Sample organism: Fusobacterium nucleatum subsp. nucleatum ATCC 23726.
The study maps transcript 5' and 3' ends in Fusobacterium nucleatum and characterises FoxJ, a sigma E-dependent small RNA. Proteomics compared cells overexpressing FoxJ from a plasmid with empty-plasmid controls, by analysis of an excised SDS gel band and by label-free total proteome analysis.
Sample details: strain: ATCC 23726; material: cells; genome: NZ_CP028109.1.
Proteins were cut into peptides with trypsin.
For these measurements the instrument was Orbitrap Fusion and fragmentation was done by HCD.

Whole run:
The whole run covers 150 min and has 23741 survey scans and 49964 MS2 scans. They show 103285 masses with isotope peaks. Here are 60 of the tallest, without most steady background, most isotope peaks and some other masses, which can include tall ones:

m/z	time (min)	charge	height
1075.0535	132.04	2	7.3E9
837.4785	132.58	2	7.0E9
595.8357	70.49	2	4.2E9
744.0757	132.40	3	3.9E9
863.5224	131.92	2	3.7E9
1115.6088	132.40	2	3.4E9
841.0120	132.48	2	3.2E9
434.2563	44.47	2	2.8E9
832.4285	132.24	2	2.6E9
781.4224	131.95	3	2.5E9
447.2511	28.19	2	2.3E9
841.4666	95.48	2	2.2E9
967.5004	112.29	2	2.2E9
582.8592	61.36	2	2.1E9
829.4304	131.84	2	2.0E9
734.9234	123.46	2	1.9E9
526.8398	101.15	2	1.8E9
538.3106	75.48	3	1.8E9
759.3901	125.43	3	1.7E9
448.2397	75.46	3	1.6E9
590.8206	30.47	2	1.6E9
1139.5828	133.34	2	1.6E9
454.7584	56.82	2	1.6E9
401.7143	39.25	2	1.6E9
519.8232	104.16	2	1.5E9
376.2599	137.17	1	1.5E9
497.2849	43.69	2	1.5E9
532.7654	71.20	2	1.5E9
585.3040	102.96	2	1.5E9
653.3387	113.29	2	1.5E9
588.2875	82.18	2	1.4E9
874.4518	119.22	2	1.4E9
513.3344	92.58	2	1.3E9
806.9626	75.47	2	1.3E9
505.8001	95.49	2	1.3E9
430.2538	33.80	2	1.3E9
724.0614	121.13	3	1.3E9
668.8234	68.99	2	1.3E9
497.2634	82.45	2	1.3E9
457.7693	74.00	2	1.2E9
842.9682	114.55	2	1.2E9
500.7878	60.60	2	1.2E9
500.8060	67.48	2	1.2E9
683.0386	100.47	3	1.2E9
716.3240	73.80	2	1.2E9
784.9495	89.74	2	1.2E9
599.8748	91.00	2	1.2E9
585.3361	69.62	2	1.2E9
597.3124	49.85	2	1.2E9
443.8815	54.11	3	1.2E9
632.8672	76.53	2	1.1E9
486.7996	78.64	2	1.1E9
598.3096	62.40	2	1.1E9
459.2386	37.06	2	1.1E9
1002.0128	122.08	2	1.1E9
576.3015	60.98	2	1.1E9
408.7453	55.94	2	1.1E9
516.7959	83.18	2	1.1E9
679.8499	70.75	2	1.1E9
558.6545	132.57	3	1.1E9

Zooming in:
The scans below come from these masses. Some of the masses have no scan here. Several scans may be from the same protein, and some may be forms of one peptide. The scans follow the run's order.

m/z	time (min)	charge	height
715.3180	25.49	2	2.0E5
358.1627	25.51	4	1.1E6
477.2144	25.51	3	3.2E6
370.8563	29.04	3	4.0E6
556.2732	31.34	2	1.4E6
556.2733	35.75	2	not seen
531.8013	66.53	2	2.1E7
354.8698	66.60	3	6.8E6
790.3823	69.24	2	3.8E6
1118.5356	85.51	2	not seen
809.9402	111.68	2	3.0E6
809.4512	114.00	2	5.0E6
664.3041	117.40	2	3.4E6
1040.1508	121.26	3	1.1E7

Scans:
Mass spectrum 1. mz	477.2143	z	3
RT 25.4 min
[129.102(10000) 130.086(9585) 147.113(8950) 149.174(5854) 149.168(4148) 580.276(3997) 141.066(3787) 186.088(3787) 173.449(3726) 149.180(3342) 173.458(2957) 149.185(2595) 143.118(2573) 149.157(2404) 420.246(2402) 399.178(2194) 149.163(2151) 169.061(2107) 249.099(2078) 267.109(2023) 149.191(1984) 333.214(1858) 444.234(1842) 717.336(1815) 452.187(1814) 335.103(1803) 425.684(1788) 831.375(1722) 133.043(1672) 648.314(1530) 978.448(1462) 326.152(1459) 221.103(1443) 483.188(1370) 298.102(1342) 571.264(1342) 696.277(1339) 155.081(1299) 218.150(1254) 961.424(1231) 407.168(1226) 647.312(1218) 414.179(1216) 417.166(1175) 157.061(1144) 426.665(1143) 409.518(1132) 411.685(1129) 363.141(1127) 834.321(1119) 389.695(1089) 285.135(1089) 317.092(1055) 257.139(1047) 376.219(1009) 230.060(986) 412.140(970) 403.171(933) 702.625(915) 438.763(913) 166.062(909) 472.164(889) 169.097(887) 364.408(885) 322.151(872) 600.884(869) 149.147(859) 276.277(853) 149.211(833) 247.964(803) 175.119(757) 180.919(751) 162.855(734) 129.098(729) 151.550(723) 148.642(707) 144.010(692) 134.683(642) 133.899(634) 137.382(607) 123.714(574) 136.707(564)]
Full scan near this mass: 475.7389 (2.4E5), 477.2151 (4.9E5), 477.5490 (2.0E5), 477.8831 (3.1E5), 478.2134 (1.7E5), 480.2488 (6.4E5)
Peak annotations: 129.102 -> y1-H2O | 130.086 -> y1-NH3 | 147.113 -> y1 | 580.276 -> y5 | 186.088 -> b2 | 420.246 -> y4 | 399.178 -> internal-HFN | 169.061 -> b2-NH3 | 333.214 -> y3 | 717.336 -> y6 | 452.187 -> b4 | 335.103 -> internal-C[Carbamidomethyl]SS | 425.684 -> b7 2+ | 831.375 -> y7 | 133.043 -> immonium C(cam) | 978.448 -> y8 | 298.102 -> b3-NH3 | 696.277 -> b6-NH3 | 961.424 -> y8-NH3 | 414.179 -> internal-EHF | 417.166 -> b7-NH3 2+ | 317.092 -> internal-C[Carbamidomethyl]SS-H2O | 412.140 -> internal-NHC[Carbamidomethyl] | 472.164 -> internal-HC[Carbamidomethyl]SS
Putative peptide: ANEHFNHC[Carbamidomethyl]SSVK
Certainty: 99%
From: Glucose-1-phosphate adenylyltransferase, GlgD subunit (glgD, D5RDM0)

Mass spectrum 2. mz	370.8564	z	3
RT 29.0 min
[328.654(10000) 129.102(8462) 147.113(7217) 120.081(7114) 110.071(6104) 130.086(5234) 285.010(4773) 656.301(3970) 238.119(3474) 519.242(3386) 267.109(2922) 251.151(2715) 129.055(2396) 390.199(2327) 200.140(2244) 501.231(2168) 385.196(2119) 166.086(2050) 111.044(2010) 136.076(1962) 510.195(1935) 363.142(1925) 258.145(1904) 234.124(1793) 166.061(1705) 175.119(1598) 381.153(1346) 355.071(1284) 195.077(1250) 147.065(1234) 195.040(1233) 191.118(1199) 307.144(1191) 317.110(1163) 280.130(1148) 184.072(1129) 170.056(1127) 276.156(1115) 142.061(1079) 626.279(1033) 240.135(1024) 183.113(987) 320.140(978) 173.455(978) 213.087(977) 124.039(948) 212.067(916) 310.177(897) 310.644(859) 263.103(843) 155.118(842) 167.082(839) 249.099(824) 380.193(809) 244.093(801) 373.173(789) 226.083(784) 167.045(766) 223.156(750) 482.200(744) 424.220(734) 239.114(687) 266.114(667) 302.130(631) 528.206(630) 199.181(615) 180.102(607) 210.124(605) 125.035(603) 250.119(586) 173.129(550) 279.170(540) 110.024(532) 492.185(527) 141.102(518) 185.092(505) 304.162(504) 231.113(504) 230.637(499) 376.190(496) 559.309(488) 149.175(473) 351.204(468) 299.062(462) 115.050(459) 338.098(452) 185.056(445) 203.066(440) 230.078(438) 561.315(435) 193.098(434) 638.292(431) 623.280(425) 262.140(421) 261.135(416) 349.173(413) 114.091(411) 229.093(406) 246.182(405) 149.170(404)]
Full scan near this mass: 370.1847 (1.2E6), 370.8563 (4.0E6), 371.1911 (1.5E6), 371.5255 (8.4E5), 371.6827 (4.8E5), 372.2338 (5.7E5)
Peak annotations: 328.654 -> y5 2+ | 129.102 -> y1-H2O | 147.113 -> y1 | 110.071 -> immonium H | 130.086 -> y1-NH3 | 656.301 -> y5 | 519.242 -> y4 | 390.199 -> y3 | 501.231 -> y4-H2O | 385.196 -> y6 2+ | 510.195 -> internal-HENE | 363.142 -> internal-HEN-H2O | 258.145 -> y2-H2O | 381.153 -> internal-HEN | 276.156 -> y2 | 320.140 -> y5-NH3 2+ | 212.067 -> b2-NH3 | 380.193 -> internal-IHE | 373.173 -> y3-NH3 | 376.190 -> y6-H2O 2+ | 638.292 -> y5-H2O | 229.093 -> b2
Putative peptide: NNIIHENEK
Certainty: 99%
From: Glucose-1-phosphate adenylyltransferase, GlgD subunit (glgD, D5RDM0)

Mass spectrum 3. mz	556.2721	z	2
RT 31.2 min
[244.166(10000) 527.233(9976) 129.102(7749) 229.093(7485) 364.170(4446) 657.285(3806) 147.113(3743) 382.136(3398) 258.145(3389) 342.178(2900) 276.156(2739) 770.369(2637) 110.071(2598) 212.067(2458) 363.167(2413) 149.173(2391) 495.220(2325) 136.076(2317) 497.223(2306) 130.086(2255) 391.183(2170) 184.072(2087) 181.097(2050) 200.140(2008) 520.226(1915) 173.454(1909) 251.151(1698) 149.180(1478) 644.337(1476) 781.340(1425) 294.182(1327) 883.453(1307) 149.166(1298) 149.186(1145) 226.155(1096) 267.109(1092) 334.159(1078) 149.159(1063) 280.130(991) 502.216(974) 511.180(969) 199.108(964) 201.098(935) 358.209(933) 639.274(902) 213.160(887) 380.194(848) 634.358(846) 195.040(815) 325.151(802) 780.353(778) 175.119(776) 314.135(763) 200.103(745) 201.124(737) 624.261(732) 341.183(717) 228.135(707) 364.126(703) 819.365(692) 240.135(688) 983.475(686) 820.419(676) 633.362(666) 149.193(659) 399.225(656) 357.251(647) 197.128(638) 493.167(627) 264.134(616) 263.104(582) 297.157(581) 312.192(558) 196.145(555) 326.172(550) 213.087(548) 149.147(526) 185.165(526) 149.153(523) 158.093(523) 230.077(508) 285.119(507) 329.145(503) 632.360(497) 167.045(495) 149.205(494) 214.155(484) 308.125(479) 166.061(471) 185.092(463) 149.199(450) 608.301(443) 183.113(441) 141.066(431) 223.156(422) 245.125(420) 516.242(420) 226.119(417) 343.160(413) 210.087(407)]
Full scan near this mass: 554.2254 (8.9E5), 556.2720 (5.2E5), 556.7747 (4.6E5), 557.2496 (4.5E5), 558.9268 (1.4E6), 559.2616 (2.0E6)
Against scan 2, the neutral mass is about 0.98 Da heavier. The peaks in common include that scan's b2, y1 and y2. Shifted by that mass, divided by the ion's charge: that scan's y3 to 391.183, y4 to 520.226, y5 to 657.285, y5 2+ to 329.145.
Peak annotations: 129.102 -> y1-H2O | 229.093 -> b2 | 657.285 -> y5 | 147.113 -> y1 | 382.136 -> internal-HEN[Deamidated] | 258.145 -> y2-H2O | 342.178 -> b3 | 276.156 -> y2 | 770.369 -> y6 | 110.071 -> immonium H | 212.067 -> b2-NH3 | 495.220 -> internal-IHEN[Deamidated] | 130.086 -> y1-NH3 | 391.183 -> y3 | 520.226 -> y4 | 883.453 -> y7 | 502.216 -> y4-H2O | 511.180 -> internal-HEN[Deamidated]E | 201.098 -> a2 | 639.274 -> y5-H2O | 380.194 -> internal-IHE | 325.151 -> b3-NH3 | 364.126 -> internal-HEN[Deamidated]-H2O | 819.365 -> b7-NH3 | 329.145 -> y5 2+
Putative peptide: NNIIHEN[Deamidated]EK
Certainty: 99%
From: Glucose-1-phosphate adenylyltransferase, GlgD subunit (glgD, D5RDM0)

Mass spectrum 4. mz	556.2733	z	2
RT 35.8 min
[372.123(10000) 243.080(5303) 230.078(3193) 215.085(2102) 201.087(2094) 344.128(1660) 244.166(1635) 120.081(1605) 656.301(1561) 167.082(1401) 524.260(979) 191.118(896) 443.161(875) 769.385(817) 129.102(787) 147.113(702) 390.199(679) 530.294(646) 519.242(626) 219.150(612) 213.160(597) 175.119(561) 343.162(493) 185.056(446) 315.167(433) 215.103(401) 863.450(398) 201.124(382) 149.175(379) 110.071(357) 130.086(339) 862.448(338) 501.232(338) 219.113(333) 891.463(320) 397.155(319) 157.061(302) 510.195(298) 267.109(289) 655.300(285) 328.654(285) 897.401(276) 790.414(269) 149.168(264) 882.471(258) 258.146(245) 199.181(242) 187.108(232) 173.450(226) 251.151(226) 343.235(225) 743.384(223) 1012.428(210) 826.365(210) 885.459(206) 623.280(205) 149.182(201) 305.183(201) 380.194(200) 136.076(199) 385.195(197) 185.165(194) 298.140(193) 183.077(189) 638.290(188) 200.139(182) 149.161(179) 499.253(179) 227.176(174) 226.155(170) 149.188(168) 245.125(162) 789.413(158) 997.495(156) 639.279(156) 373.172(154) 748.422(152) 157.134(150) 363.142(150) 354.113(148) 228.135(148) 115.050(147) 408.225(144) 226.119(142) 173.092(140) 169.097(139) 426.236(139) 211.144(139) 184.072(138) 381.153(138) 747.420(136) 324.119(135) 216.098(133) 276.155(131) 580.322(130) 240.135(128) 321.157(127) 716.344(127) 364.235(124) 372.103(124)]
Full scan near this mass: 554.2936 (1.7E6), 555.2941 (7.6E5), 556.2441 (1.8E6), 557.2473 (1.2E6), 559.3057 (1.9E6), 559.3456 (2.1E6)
Relative to scan 2, this peptide measures about 0.98 Da heavier. Recurring here: scan 2's y1, y2, y3, y4, y5, y5 2+ and y6 2+. Moved by the same mass: that scan's b2 to 230.078.
Peak annotations: 230.078 -> b2 | 656.301 -> y5 | 769.385 -> y6 | 129.102 -> y1-H2O | 147.113 -> y1 | 390.199 -> y3 | 519.242 -> y4 | 343.162 -> b3 | 315.167 -> a3 | 110.071 -> immonium H | 130.086 -> y1-NH3 | 501.232 -> y4-H2O | 510.195 -> internal-HENE | 328.654 -> y5 2+ | 882.471 -> y7 | 258.146 -> y2-H2O | 380.194 -> internal-IHE | 385.195 -> y6 2+ | 638.290 -> y5-H2O | 499.253 -> y8 2+ | 997.495 -> y8 | 639.279 -> y5-NH3 | 373.172 -> y3-NH3 | 363.142 -> internal-HEN-H2O | 381.153 -> internal-HEN | 276.155 -> y2 | 364.235 -> internal-IIH
Putative peptide: NN[Deamidated]IIHENEK
Certainty: 95%
From: Glucose-1-phosphate adenylyltransferase, GlgD subunit (glgD, D5RDM0)

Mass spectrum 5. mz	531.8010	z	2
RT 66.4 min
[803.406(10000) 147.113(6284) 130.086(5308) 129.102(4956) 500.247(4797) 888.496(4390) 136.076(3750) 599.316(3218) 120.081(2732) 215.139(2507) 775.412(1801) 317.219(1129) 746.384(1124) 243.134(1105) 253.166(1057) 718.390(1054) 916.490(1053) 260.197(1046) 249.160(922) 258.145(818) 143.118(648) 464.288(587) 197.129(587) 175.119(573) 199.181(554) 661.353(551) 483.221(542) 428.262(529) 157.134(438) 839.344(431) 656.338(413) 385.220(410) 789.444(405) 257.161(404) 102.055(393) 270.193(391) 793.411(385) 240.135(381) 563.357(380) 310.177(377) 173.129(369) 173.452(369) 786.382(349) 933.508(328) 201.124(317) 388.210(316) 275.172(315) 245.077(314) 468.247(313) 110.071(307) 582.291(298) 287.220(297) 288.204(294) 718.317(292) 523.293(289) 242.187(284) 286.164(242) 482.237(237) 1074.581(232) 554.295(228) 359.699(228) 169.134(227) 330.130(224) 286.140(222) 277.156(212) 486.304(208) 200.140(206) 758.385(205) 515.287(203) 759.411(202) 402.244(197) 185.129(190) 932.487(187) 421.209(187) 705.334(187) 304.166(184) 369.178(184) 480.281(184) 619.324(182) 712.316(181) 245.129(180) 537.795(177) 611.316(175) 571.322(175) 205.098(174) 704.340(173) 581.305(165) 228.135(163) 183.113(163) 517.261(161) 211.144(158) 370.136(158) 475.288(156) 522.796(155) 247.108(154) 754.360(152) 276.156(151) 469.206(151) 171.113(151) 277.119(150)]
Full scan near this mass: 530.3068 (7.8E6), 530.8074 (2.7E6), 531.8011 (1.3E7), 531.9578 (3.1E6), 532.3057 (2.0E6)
Peak annotations: 803.406 -> b7 | 147.113 -> y1 | 130.086 -> y1-NH3 | 129.102 -> y1-H2O | 500.247 -> b4 | 888.496 -> a8 | 599.316 -> b5 | 120.081 -> immonium F | 775.412 -> a7 | 317.219 -> y3 | 746.384 -> b6 | 253.166 -> b2-NH3 | 718.390 -> a6 | 916.490 -> b8 | 260.197 -> y2 | 143.118 -> internal-GI-CO | 464.288 -> y4 | 661.353 -> y6-NH3 | 483.221 -> b4-NH3 | 385.220 -> b3 | 270.193 -> b2 | 793.411 -> y7 | 563.357 -> y5 | 786.382 -> b7-NH3 | 582.291 -> b5-NH3 | 523.293 -> p-NH3 2+ | 242.187 -> y2-H2O | 482.237 -> b4-H2O | 330.130 -> internal-DDV | 932.487 -> y8-NH3 | 304.166 -> internal-VFG | 571.322 -> a5 | 205.098 -> internal-FG | 581.305 -> b5-H2O | 522.796 -> p-H2O 2+ | 171.113 -> internal-GI
Putative peptide: IRDDVFGIK
Certainty: 99%
From: Glucose-1-phosphate adenylyltransferase, GlgD subunit (glgD, D5RDM0)

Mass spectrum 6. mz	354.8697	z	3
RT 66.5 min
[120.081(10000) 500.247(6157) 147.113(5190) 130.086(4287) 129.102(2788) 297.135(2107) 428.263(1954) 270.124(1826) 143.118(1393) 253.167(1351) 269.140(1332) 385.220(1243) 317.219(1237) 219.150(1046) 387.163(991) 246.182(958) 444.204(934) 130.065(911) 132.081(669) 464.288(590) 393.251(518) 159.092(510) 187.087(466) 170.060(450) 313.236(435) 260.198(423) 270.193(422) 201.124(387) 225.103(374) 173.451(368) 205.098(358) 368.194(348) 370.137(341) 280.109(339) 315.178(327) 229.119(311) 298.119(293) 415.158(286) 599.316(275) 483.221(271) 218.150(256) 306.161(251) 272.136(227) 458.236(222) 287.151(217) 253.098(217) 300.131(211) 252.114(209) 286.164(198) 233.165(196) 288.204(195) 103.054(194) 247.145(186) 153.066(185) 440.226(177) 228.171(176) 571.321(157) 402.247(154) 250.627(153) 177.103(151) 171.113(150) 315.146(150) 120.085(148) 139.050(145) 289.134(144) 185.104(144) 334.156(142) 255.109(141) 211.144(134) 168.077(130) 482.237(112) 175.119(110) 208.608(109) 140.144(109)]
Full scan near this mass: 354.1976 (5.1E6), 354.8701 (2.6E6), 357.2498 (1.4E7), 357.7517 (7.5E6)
The same neutral mass as scan 5, in a different charge state and at about the same time. Recurring here: scan 5's b2, b3, b4, b5, y1, y2, y3 and y4.
Peak annotations: 120.081 -> immonium F | 500.247 -> b4 | 147.113 -> y1 | 130.086 -> y1-NH3 | 129.102 -> y1-H2O | 143.118 -> internal-GI-CO | 253.167 -> b2-NH3 | 385.220 -> b3 | 317.219 -> y3 | 219.150 -> internal-VF-CO | 387.163 -> internal-RDD | 464.288 -> y4 | 260.198 -> y2 | 270.193 -> b2 | 205.098 -> internal-FG | 368.194 -> b3-NH3 | 599.316 -> b5 | 483.221 -> b4-NH3 | 272.136 -> internal-RD | 247.145 -> internal-VF | 571.321 -> a5 | 250.627 -> b4 2+ | 177.103 -> internal-FG-CO | 171.113 -> internal-GI | 482.237 -> b4-H2O
Putative peptide: IRDDVFGIK
Certainty: 99%
From: Glucose-1-phosphate adenylyltransferase, GlgD subunit (glgD, D5RDM0)

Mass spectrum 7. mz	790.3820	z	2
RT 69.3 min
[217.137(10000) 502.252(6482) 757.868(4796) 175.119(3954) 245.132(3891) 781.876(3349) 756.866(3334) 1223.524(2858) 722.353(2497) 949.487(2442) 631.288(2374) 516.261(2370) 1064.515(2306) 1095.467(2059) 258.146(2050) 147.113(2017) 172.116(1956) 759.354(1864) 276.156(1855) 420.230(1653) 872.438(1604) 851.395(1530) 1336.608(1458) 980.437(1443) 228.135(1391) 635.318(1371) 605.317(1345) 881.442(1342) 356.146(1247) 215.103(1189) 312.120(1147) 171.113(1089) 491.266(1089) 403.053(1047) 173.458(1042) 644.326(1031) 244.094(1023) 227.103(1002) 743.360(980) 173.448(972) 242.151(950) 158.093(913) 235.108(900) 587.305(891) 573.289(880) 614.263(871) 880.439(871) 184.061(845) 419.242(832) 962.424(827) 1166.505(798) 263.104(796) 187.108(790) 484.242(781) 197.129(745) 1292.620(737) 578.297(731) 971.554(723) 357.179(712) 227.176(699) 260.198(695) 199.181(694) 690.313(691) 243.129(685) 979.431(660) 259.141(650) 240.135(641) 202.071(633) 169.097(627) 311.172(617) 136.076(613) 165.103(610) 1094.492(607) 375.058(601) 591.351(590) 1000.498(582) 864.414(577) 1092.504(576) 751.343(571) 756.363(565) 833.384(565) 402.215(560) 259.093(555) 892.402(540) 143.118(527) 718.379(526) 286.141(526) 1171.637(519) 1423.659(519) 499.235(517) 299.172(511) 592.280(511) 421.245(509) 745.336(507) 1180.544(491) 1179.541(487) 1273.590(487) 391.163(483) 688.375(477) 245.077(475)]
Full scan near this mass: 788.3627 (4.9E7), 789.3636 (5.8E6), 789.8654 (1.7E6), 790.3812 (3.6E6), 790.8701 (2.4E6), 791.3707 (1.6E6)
Peak annotations: 175.119 -> y1 | 781.876 -> p-NH3 2+ | 949.487 -> y8 | 631.288 -> b5 | 516.261 -> b4 | 1064.515 -> y9 | 158.093 -> y1-NH3 | 614.263 -> b5-NH3 | 1292.620 -> y11 | 979.431 -> b8 | 892.402 -> b7 | 1423.659 -> y12 | 499.235 -> b4-NH3 | 745.336 -> b6 | 1180.544 -> y10 M+1 | 1179.541 -> y10 | 688.375 -> y6
Putative peptide: RMLDDNFSLNQAR
Certainty: 90%
From: Glucose-1-phosphate adenylyltransferase, GlgD subunit (glgD, D5RDM0)

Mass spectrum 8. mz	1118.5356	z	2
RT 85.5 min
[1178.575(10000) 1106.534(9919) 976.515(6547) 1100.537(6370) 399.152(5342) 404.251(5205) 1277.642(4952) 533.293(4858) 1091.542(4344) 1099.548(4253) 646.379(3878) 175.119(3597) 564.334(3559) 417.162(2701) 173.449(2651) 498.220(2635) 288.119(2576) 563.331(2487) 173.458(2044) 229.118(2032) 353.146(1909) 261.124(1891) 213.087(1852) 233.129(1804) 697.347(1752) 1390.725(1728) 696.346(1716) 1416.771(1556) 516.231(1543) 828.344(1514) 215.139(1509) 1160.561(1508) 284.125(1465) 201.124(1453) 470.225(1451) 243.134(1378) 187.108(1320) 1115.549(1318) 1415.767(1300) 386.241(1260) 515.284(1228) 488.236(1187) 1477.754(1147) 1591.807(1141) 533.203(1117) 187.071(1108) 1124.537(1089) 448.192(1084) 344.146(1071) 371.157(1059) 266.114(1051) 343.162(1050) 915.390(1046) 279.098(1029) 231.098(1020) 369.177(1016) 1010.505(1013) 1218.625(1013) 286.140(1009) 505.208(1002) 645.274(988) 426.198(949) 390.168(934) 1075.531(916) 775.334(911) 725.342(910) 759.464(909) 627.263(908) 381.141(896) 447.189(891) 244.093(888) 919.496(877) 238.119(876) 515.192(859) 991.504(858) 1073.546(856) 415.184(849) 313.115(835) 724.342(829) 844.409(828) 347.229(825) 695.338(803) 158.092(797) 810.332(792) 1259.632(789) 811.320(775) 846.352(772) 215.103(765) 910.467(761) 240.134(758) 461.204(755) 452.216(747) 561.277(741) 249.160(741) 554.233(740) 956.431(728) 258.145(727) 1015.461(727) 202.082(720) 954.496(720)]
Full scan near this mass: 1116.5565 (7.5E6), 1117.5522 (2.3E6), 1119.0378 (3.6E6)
Peak annotations: 1178.575 -> y11 | 976.515 -> y9 | 399.152 -> b4-H2O | 404.251 -> y4 | 1277.642 -> y12 | 533.293 -> y5 | 1091.542 -> y10 | 646.379 -> y6 | 417.162 -> b4 | 498.220 -> b5-H2O | 288.119 -> internal-TAD | 229.118 -> internal-VE | 213.087 -> b2-H2O | 1390.725 -> y13 | 516.231 -> b5 | 828.344 -> b8-H2O | 215.139 -> internal-IE-CO | 1160.561 -> y11-H2O | 284.125 -> b3-H2O | 201.124 -> internal-SL | 243.134 -> internal-IE | 187.108 -> internal-VS | 386.241 -> y4-H2O | 515.284 -> y5-H2O | 488.236 -> a5 | 1477.754 -> y14 | 1591.807 -> y15 | 187.071 -> internal-AD | 344.146 -> internal-DVE | 343.162 -> internal-VEN | 231.098 -> b2 | 286.140 -> internal-ADV | 645.274 -> b6 | 759.464 -> y7 | 627.263 -> b6-H2O | 244.093 -> internal-EN | 919.496 -> y8 | 415.184 -> internal-ADVE | 347.229 -> y3 | 1259.632 -> y12-H2O | 846.352 -> b8 | 215.103 -> internal-DV | 910.467 -> y17 2+ | 240.134 -> internal-GTV-H2O | 258.145 -> internal-GTV | 202.082 -> internal-NS
Putative peptide: ETADVENSLVSN[Deamidated]GC[Carbamidomethyl]IIEGTVK
Certainty: 99%
From: Glucose-1-phosphate adenylyltransferase, GlgD subunit (glgD, D5RDM0)

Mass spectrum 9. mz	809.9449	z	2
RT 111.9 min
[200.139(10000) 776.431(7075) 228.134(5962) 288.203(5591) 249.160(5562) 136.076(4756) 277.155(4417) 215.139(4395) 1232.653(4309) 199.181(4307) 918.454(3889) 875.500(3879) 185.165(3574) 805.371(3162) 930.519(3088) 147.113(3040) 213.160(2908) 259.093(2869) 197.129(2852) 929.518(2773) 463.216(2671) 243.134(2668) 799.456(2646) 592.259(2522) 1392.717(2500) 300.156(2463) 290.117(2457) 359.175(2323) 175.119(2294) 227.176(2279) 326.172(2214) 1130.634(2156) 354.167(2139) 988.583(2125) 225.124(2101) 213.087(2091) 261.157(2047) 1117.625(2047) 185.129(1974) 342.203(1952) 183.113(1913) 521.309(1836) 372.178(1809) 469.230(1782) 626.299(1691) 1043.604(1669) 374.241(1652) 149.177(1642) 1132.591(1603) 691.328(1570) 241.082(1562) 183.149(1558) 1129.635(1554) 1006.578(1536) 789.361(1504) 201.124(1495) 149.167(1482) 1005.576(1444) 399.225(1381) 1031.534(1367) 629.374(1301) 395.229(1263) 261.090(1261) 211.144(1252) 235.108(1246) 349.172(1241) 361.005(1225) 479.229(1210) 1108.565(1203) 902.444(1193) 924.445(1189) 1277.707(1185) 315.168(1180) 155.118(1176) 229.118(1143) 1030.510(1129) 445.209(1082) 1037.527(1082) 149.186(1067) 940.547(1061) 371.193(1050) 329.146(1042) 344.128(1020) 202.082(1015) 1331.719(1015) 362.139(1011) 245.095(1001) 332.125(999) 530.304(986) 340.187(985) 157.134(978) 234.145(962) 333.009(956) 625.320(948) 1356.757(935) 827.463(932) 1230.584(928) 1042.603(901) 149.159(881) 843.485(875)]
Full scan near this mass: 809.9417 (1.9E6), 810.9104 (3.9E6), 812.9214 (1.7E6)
Peak annotations: 776.431 -> b7 | 288.203 -> y2 | 199.181 -> a2 | 930.519 -> y9 | 1392.717 -> y13 | 175.119 -> y1 | 227.176 -> b2 | 1130.634 -> y11 | 342.203 -> b3 | 1043.604 -> y10 | 629.374 -> y6 | 1277.707 -> y12 | 530.304 -> y5 | 843.485 -> y8
Putative peptide: IIDFSLSN[Deamidated]VVNAGIR
Certainty: 85%
Other candidates: something unlisted (15%)
From: Glucose-1-phosphate adenylyltransferase, GlgD subunit (glgD, D5RDM0)

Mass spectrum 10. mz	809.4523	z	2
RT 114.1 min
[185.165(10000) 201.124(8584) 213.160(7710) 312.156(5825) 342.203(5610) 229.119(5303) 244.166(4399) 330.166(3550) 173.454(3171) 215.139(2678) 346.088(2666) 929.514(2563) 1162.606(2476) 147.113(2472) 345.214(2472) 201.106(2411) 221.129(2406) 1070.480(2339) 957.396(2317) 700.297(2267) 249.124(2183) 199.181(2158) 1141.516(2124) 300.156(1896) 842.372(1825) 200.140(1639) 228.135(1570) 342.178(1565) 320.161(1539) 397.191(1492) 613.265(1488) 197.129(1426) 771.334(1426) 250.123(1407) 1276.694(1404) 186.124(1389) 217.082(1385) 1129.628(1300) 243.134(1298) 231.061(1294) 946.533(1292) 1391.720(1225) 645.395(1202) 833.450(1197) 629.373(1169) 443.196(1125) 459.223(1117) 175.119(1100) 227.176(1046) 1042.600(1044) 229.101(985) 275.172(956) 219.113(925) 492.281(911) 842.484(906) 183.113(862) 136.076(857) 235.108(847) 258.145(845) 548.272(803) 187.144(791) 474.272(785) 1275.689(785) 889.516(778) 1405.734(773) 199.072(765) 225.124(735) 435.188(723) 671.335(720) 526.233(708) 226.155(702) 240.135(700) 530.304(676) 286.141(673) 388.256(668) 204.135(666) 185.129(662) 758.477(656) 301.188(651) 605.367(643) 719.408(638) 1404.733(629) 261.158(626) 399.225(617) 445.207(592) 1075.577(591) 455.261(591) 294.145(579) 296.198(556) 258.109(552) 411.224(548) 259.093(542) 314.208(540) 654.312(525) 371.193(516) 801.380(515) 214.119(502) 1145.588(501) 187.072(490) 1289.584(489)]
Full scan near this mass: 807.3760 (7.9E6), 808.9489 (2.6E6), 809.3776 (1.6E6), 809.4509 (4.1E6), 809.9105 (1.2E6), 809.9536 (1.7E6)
Relative to scan 9, this peptide measures about 0.99 Da lighter. The peaks in common include scan 9's b2, b3, y1, y5 and y6. Shifted by that mass: that scan's y8 to 842.484, y9 to 929.514, y10 to 1042.600, y11 to 1129.628, y12 to 1276.694.
Peak annotations: 342.203 -> b3 | 929.514 -> y9 | 199.181 -> a2 | 1276.694 -> y12 | 1129.628 -> y11 | 1391.720 -> y13 | 629.373 -> y6 | 175.119 -> y1 | 227.176 -> b2 | 1042.600 -> y10 | 842.484 -> y8 | 530.304 -> y5 | 314.208 -> a3
Putative peptide: IIDFSLSNVVNAGIR
Certainty: 90%
From: Glucose-1-phosphate adenylyltransferase, GlgD subunit (glgD, D5RDM0)
Further peaks fit a co-eluting peptide: IVEISELNNLFTPK [z=2] - 147.113 -> y1 | 213.160 -> b2 | 244.166 -> y2 | 345.214 -> y3 | 492.281 -> y4 | 605.367 -> y5 | 719.408 -> y6 | 833.450 -> y7 | 946.533 -> y8 | 1075.577 -> y9 | 1162.606 -> y10 | 1275.689 -> y11 | 1404.733 -> y12

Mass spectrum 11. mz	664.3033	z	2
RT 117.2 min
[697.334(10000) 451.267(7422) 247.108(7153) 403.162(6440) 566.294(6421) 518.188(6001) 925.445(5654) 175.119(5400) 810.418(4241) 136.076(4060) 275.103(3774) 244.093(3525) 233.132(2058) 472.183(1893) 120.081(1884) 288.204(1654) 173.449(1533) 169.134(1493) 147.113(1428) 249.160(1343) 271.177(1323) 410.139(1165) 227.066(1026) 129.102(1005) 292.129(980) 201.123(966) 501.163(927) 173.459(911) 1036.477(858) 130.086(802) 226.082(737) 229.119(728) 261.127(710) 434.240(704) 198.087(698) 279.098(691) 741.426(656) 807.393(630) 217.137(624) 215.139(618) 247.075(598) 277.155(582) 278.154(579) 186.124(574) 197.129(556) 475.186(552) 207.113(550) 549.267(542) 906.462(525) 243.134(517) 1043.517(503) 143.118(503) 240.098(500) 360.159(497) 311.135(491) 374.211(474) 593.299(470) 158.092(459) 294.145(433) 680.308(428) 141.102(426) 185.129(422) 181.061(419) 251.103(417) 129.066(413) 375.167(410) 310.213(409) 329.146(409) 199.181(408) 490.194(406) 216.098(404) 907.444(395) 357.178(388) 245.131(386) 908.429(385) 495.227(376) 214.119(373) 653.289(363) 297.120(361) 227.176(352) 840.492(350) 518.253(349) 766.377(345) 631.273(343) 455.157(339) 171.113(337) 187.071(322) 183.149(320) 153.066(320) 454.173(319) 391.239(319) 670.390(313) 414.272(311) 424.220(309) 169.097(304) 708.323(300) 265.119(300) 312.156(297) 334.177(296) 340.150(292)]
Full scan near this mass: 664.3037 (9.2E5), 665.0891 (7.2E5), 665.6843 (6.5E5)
Peak annotations: 697.334 -> y5 | 451.267 -> y3 | 247.108 -> a2 | 403.162 -> b3 | 566.294 -> y4 | 518.188 -> b4 | 925.445 -> y7 | 175.119 -> y1 | 810.418 -> y6 | 136.076 -> immonium Y | 275.103 -> b2 | 244.093 -> internal-QD | 288.204 -> y2 | 249.160 -> internal-YI-CO | 271.177 -> y2-NH3 | 410.139 -> internal-MDY | 292.129 -> internal-YQ | 201.123 -> internal-DL-CO | 501.163 -> b4-NH3 | 1036.477 -> y8-NH3 | 229.119 -> internal-DL | 434.240 -> y3-NH3 | 279.098 -> internal-DY | 217.137 -> internal-LM-CO | 247.075 -> internal-MD | 277.155 -> internal-YI | 475.186 -> internal-DLMD | 549.267 -> y4-NH3 | 360.159 -> internal-DLM | 158.092 -> y1-NH3 | 680.308 -> y5-NH3 | 251.103 -> internal-DY-CO | 375.167 -> a3 | 490.194 -> a4 | 216.098 -> internal-QD-CO | 357.178 -> internal-QDL | 245.131 -> internal-LM | 518.253 -> y8-H2O 2+ | 631.273 -> b5
Putative peptide: [Gln->pyro-Glu]-QYQDLMDYIR
Certainty: 99%
From: Glucose-1-phosphate adenylyltransferase, GlgD subunit (glgD, D5RDM0)
Further peaks fit a co-eluting peptide: M[Oxidation]LLEYGLIHVVDSDLMK [z=3] - 147.113 -> y1 | 261.127 -> b2 | 278.154 -> y2 | 374.211 -> b3 | 391.239 -> y3 | 593.299 -> y5 | 708.323 -> y6 | 807.393 -> y7 | 906.462 -> y8 | 1043.517 -> y9

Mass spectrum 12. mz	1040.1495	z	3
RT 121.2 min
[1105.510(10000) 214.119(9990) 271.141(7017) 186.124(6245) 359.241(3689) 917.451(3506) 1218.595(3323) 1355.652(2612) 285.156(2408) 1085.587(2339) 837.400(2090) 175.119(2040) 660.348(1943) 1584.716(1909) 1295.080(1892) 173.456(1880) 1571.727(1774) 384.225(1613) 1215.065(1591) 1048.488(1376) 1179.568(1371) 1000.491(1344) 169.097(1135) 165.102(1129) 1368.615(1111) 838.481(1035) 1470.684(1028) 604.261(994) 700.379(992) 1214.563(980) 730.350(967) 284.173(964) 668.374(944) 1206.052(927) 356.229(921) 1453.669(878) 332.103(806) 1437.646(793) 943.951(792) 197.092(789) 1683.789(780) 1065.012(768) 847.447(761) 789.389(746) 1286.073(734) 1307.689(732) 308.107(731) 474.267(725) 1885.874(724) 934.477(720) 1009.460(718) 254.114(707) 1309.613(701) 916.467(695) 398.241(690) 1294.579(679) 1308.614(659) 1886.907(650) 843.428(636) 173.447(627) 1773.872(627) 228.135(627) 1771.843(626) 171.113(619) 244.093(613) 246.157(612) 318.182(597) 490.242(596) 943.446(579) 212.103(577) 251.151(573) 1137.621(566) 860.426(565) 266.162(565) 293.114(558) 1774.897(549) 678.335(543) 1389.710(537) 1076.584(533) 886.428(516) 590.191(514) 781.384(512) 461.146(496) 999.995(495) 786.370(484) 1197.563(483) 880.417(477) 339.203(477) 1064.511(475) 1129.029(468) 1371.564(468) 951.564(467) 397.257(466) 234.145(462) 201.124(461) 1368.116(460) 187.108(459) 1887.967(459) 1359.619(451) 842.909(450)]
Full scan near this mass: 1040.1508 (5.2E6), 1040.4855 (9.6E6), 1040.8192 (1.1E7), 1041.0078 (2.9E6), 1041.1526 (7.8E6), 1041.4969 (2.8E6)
Peak annotations: 1105.510 -> y10 | 214.119 -> b2 | 271.141 -> b3 | 186.124 -> a2 | 359.241 -> y3 | 917.451 -> y8 | 1218.595 -> y11 | 1355.652 -> y12 | 175.119 -> y1 | 660.348 -> y5 | 1295.080 -> y23 2+ M+1 | 1571.727 -> y14 | 384.225 -> b4 | 1215.065 -> y22 2+ M+1 | 1048.488 -> y9 | 1368.615 -> y24 2+ M+1 | 1470.684 -> y13 | 1214.563 -> y22 2+ | 1206.052 -> y22-NH3 2+ | 356.229 -> a4 | 332.103 -> internal-C[Carbamidomethyl]GN | 943.951 -> y17 2+ M+1 | 197.092 -> b2-NH3 | 1065.012 -> y19 2+ M+1 | 789.389 -> y6 | 1286.073 -> y23-NH3 2+ | 308.107 -> internal-FC[Carbamidomethyl] | 474.267 -> y4 | 1885.874 -> y17 | 254.114 -> b3-NH3 | 1294.579 -> y23 2+ | 228.135 -> internal-LN | 1771.843 -> y16 | 171.113 -> internal-GL | 244.093 -> internal-NE | 246.157 -> y2 | 318.182 -> internal-GLF | 943.446 -> y17 2+ | 251.151 -> internal-HI | 860.426 -> y7 | 678.335 -> y12 2+ | 886.428 -> y16 2+ | 461.146 -> internal-C[Carbamidomethyl]GNE | 999.995 -> y18 2+ | 786.370 -> y14 2+ | 1064.511 -> y19 2+ | 1129.029 -> y20 2+ | 201.124 -> internal-SL | 1368.116 -> y24 2+ | 842.909 -> y15 2+
Putative peptide: NVGLFC[Carbamidomethyl]GNEELNSLTDHIGMGAEWDLAR
Certainty: 99%
From: Glucose-1-phosphate adenylyltransferase, GlgD subunit (glgD, D5RDM0)

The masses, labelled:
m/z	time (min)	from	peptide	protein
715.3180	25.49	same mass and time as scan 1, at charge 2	ANEHFNHC[Carbamidomethyl]SSVK	glgD
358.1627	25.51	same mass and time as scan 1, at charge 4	ANEHFNHC[Carbamidomethyl]SSVK	glgD
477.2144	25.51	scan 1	ANEHFNHC[Carbamidomethyl]SSVK	glgD
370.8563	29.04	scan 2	NNIIHENEK	glgD
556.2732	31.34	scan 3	NNIIHEN[Deamidated]EK	glgD
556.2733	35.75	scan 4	NN[Deamidated]IIHENEK	glgD
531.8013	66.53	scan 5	IRDDVFGIK	glgD
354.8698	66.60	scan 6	IRDDVFGIK	glgD
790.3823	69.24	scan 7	RMLDDNFSLNQAR	glgD
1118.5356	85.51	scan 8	ETADVENSLVSN[Deamidated]GC[Carbamidomethyl]IIEGTVK	glgD
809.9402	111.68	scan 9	IIDFSLSN[Deamidated]VVNAGIR	glgD
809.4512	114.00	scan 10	IIDFSLSNVVNAGIR	glgD
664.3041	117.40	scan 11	[Gln->pyro-Glu]-QYQDLMDYIR	glgD
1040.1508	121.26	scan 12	NVGLFC[Carbamidomethyl]GNEELNSLTDHIGMGAEWDLAR	glgD

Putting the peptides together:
- Scans 1, 2, 3, 4, 5, 6, 7, 8, 9, 10, 11 and 12: 8 peptides of Glucose-1-phosphate adenylyltransferase, GlgD subunit (glgD, D5RDM0). These scans cover residues 38-80, 90-102, 155-166, 259-267, 286-306, 347-355 and 376-385 of its 387 residues.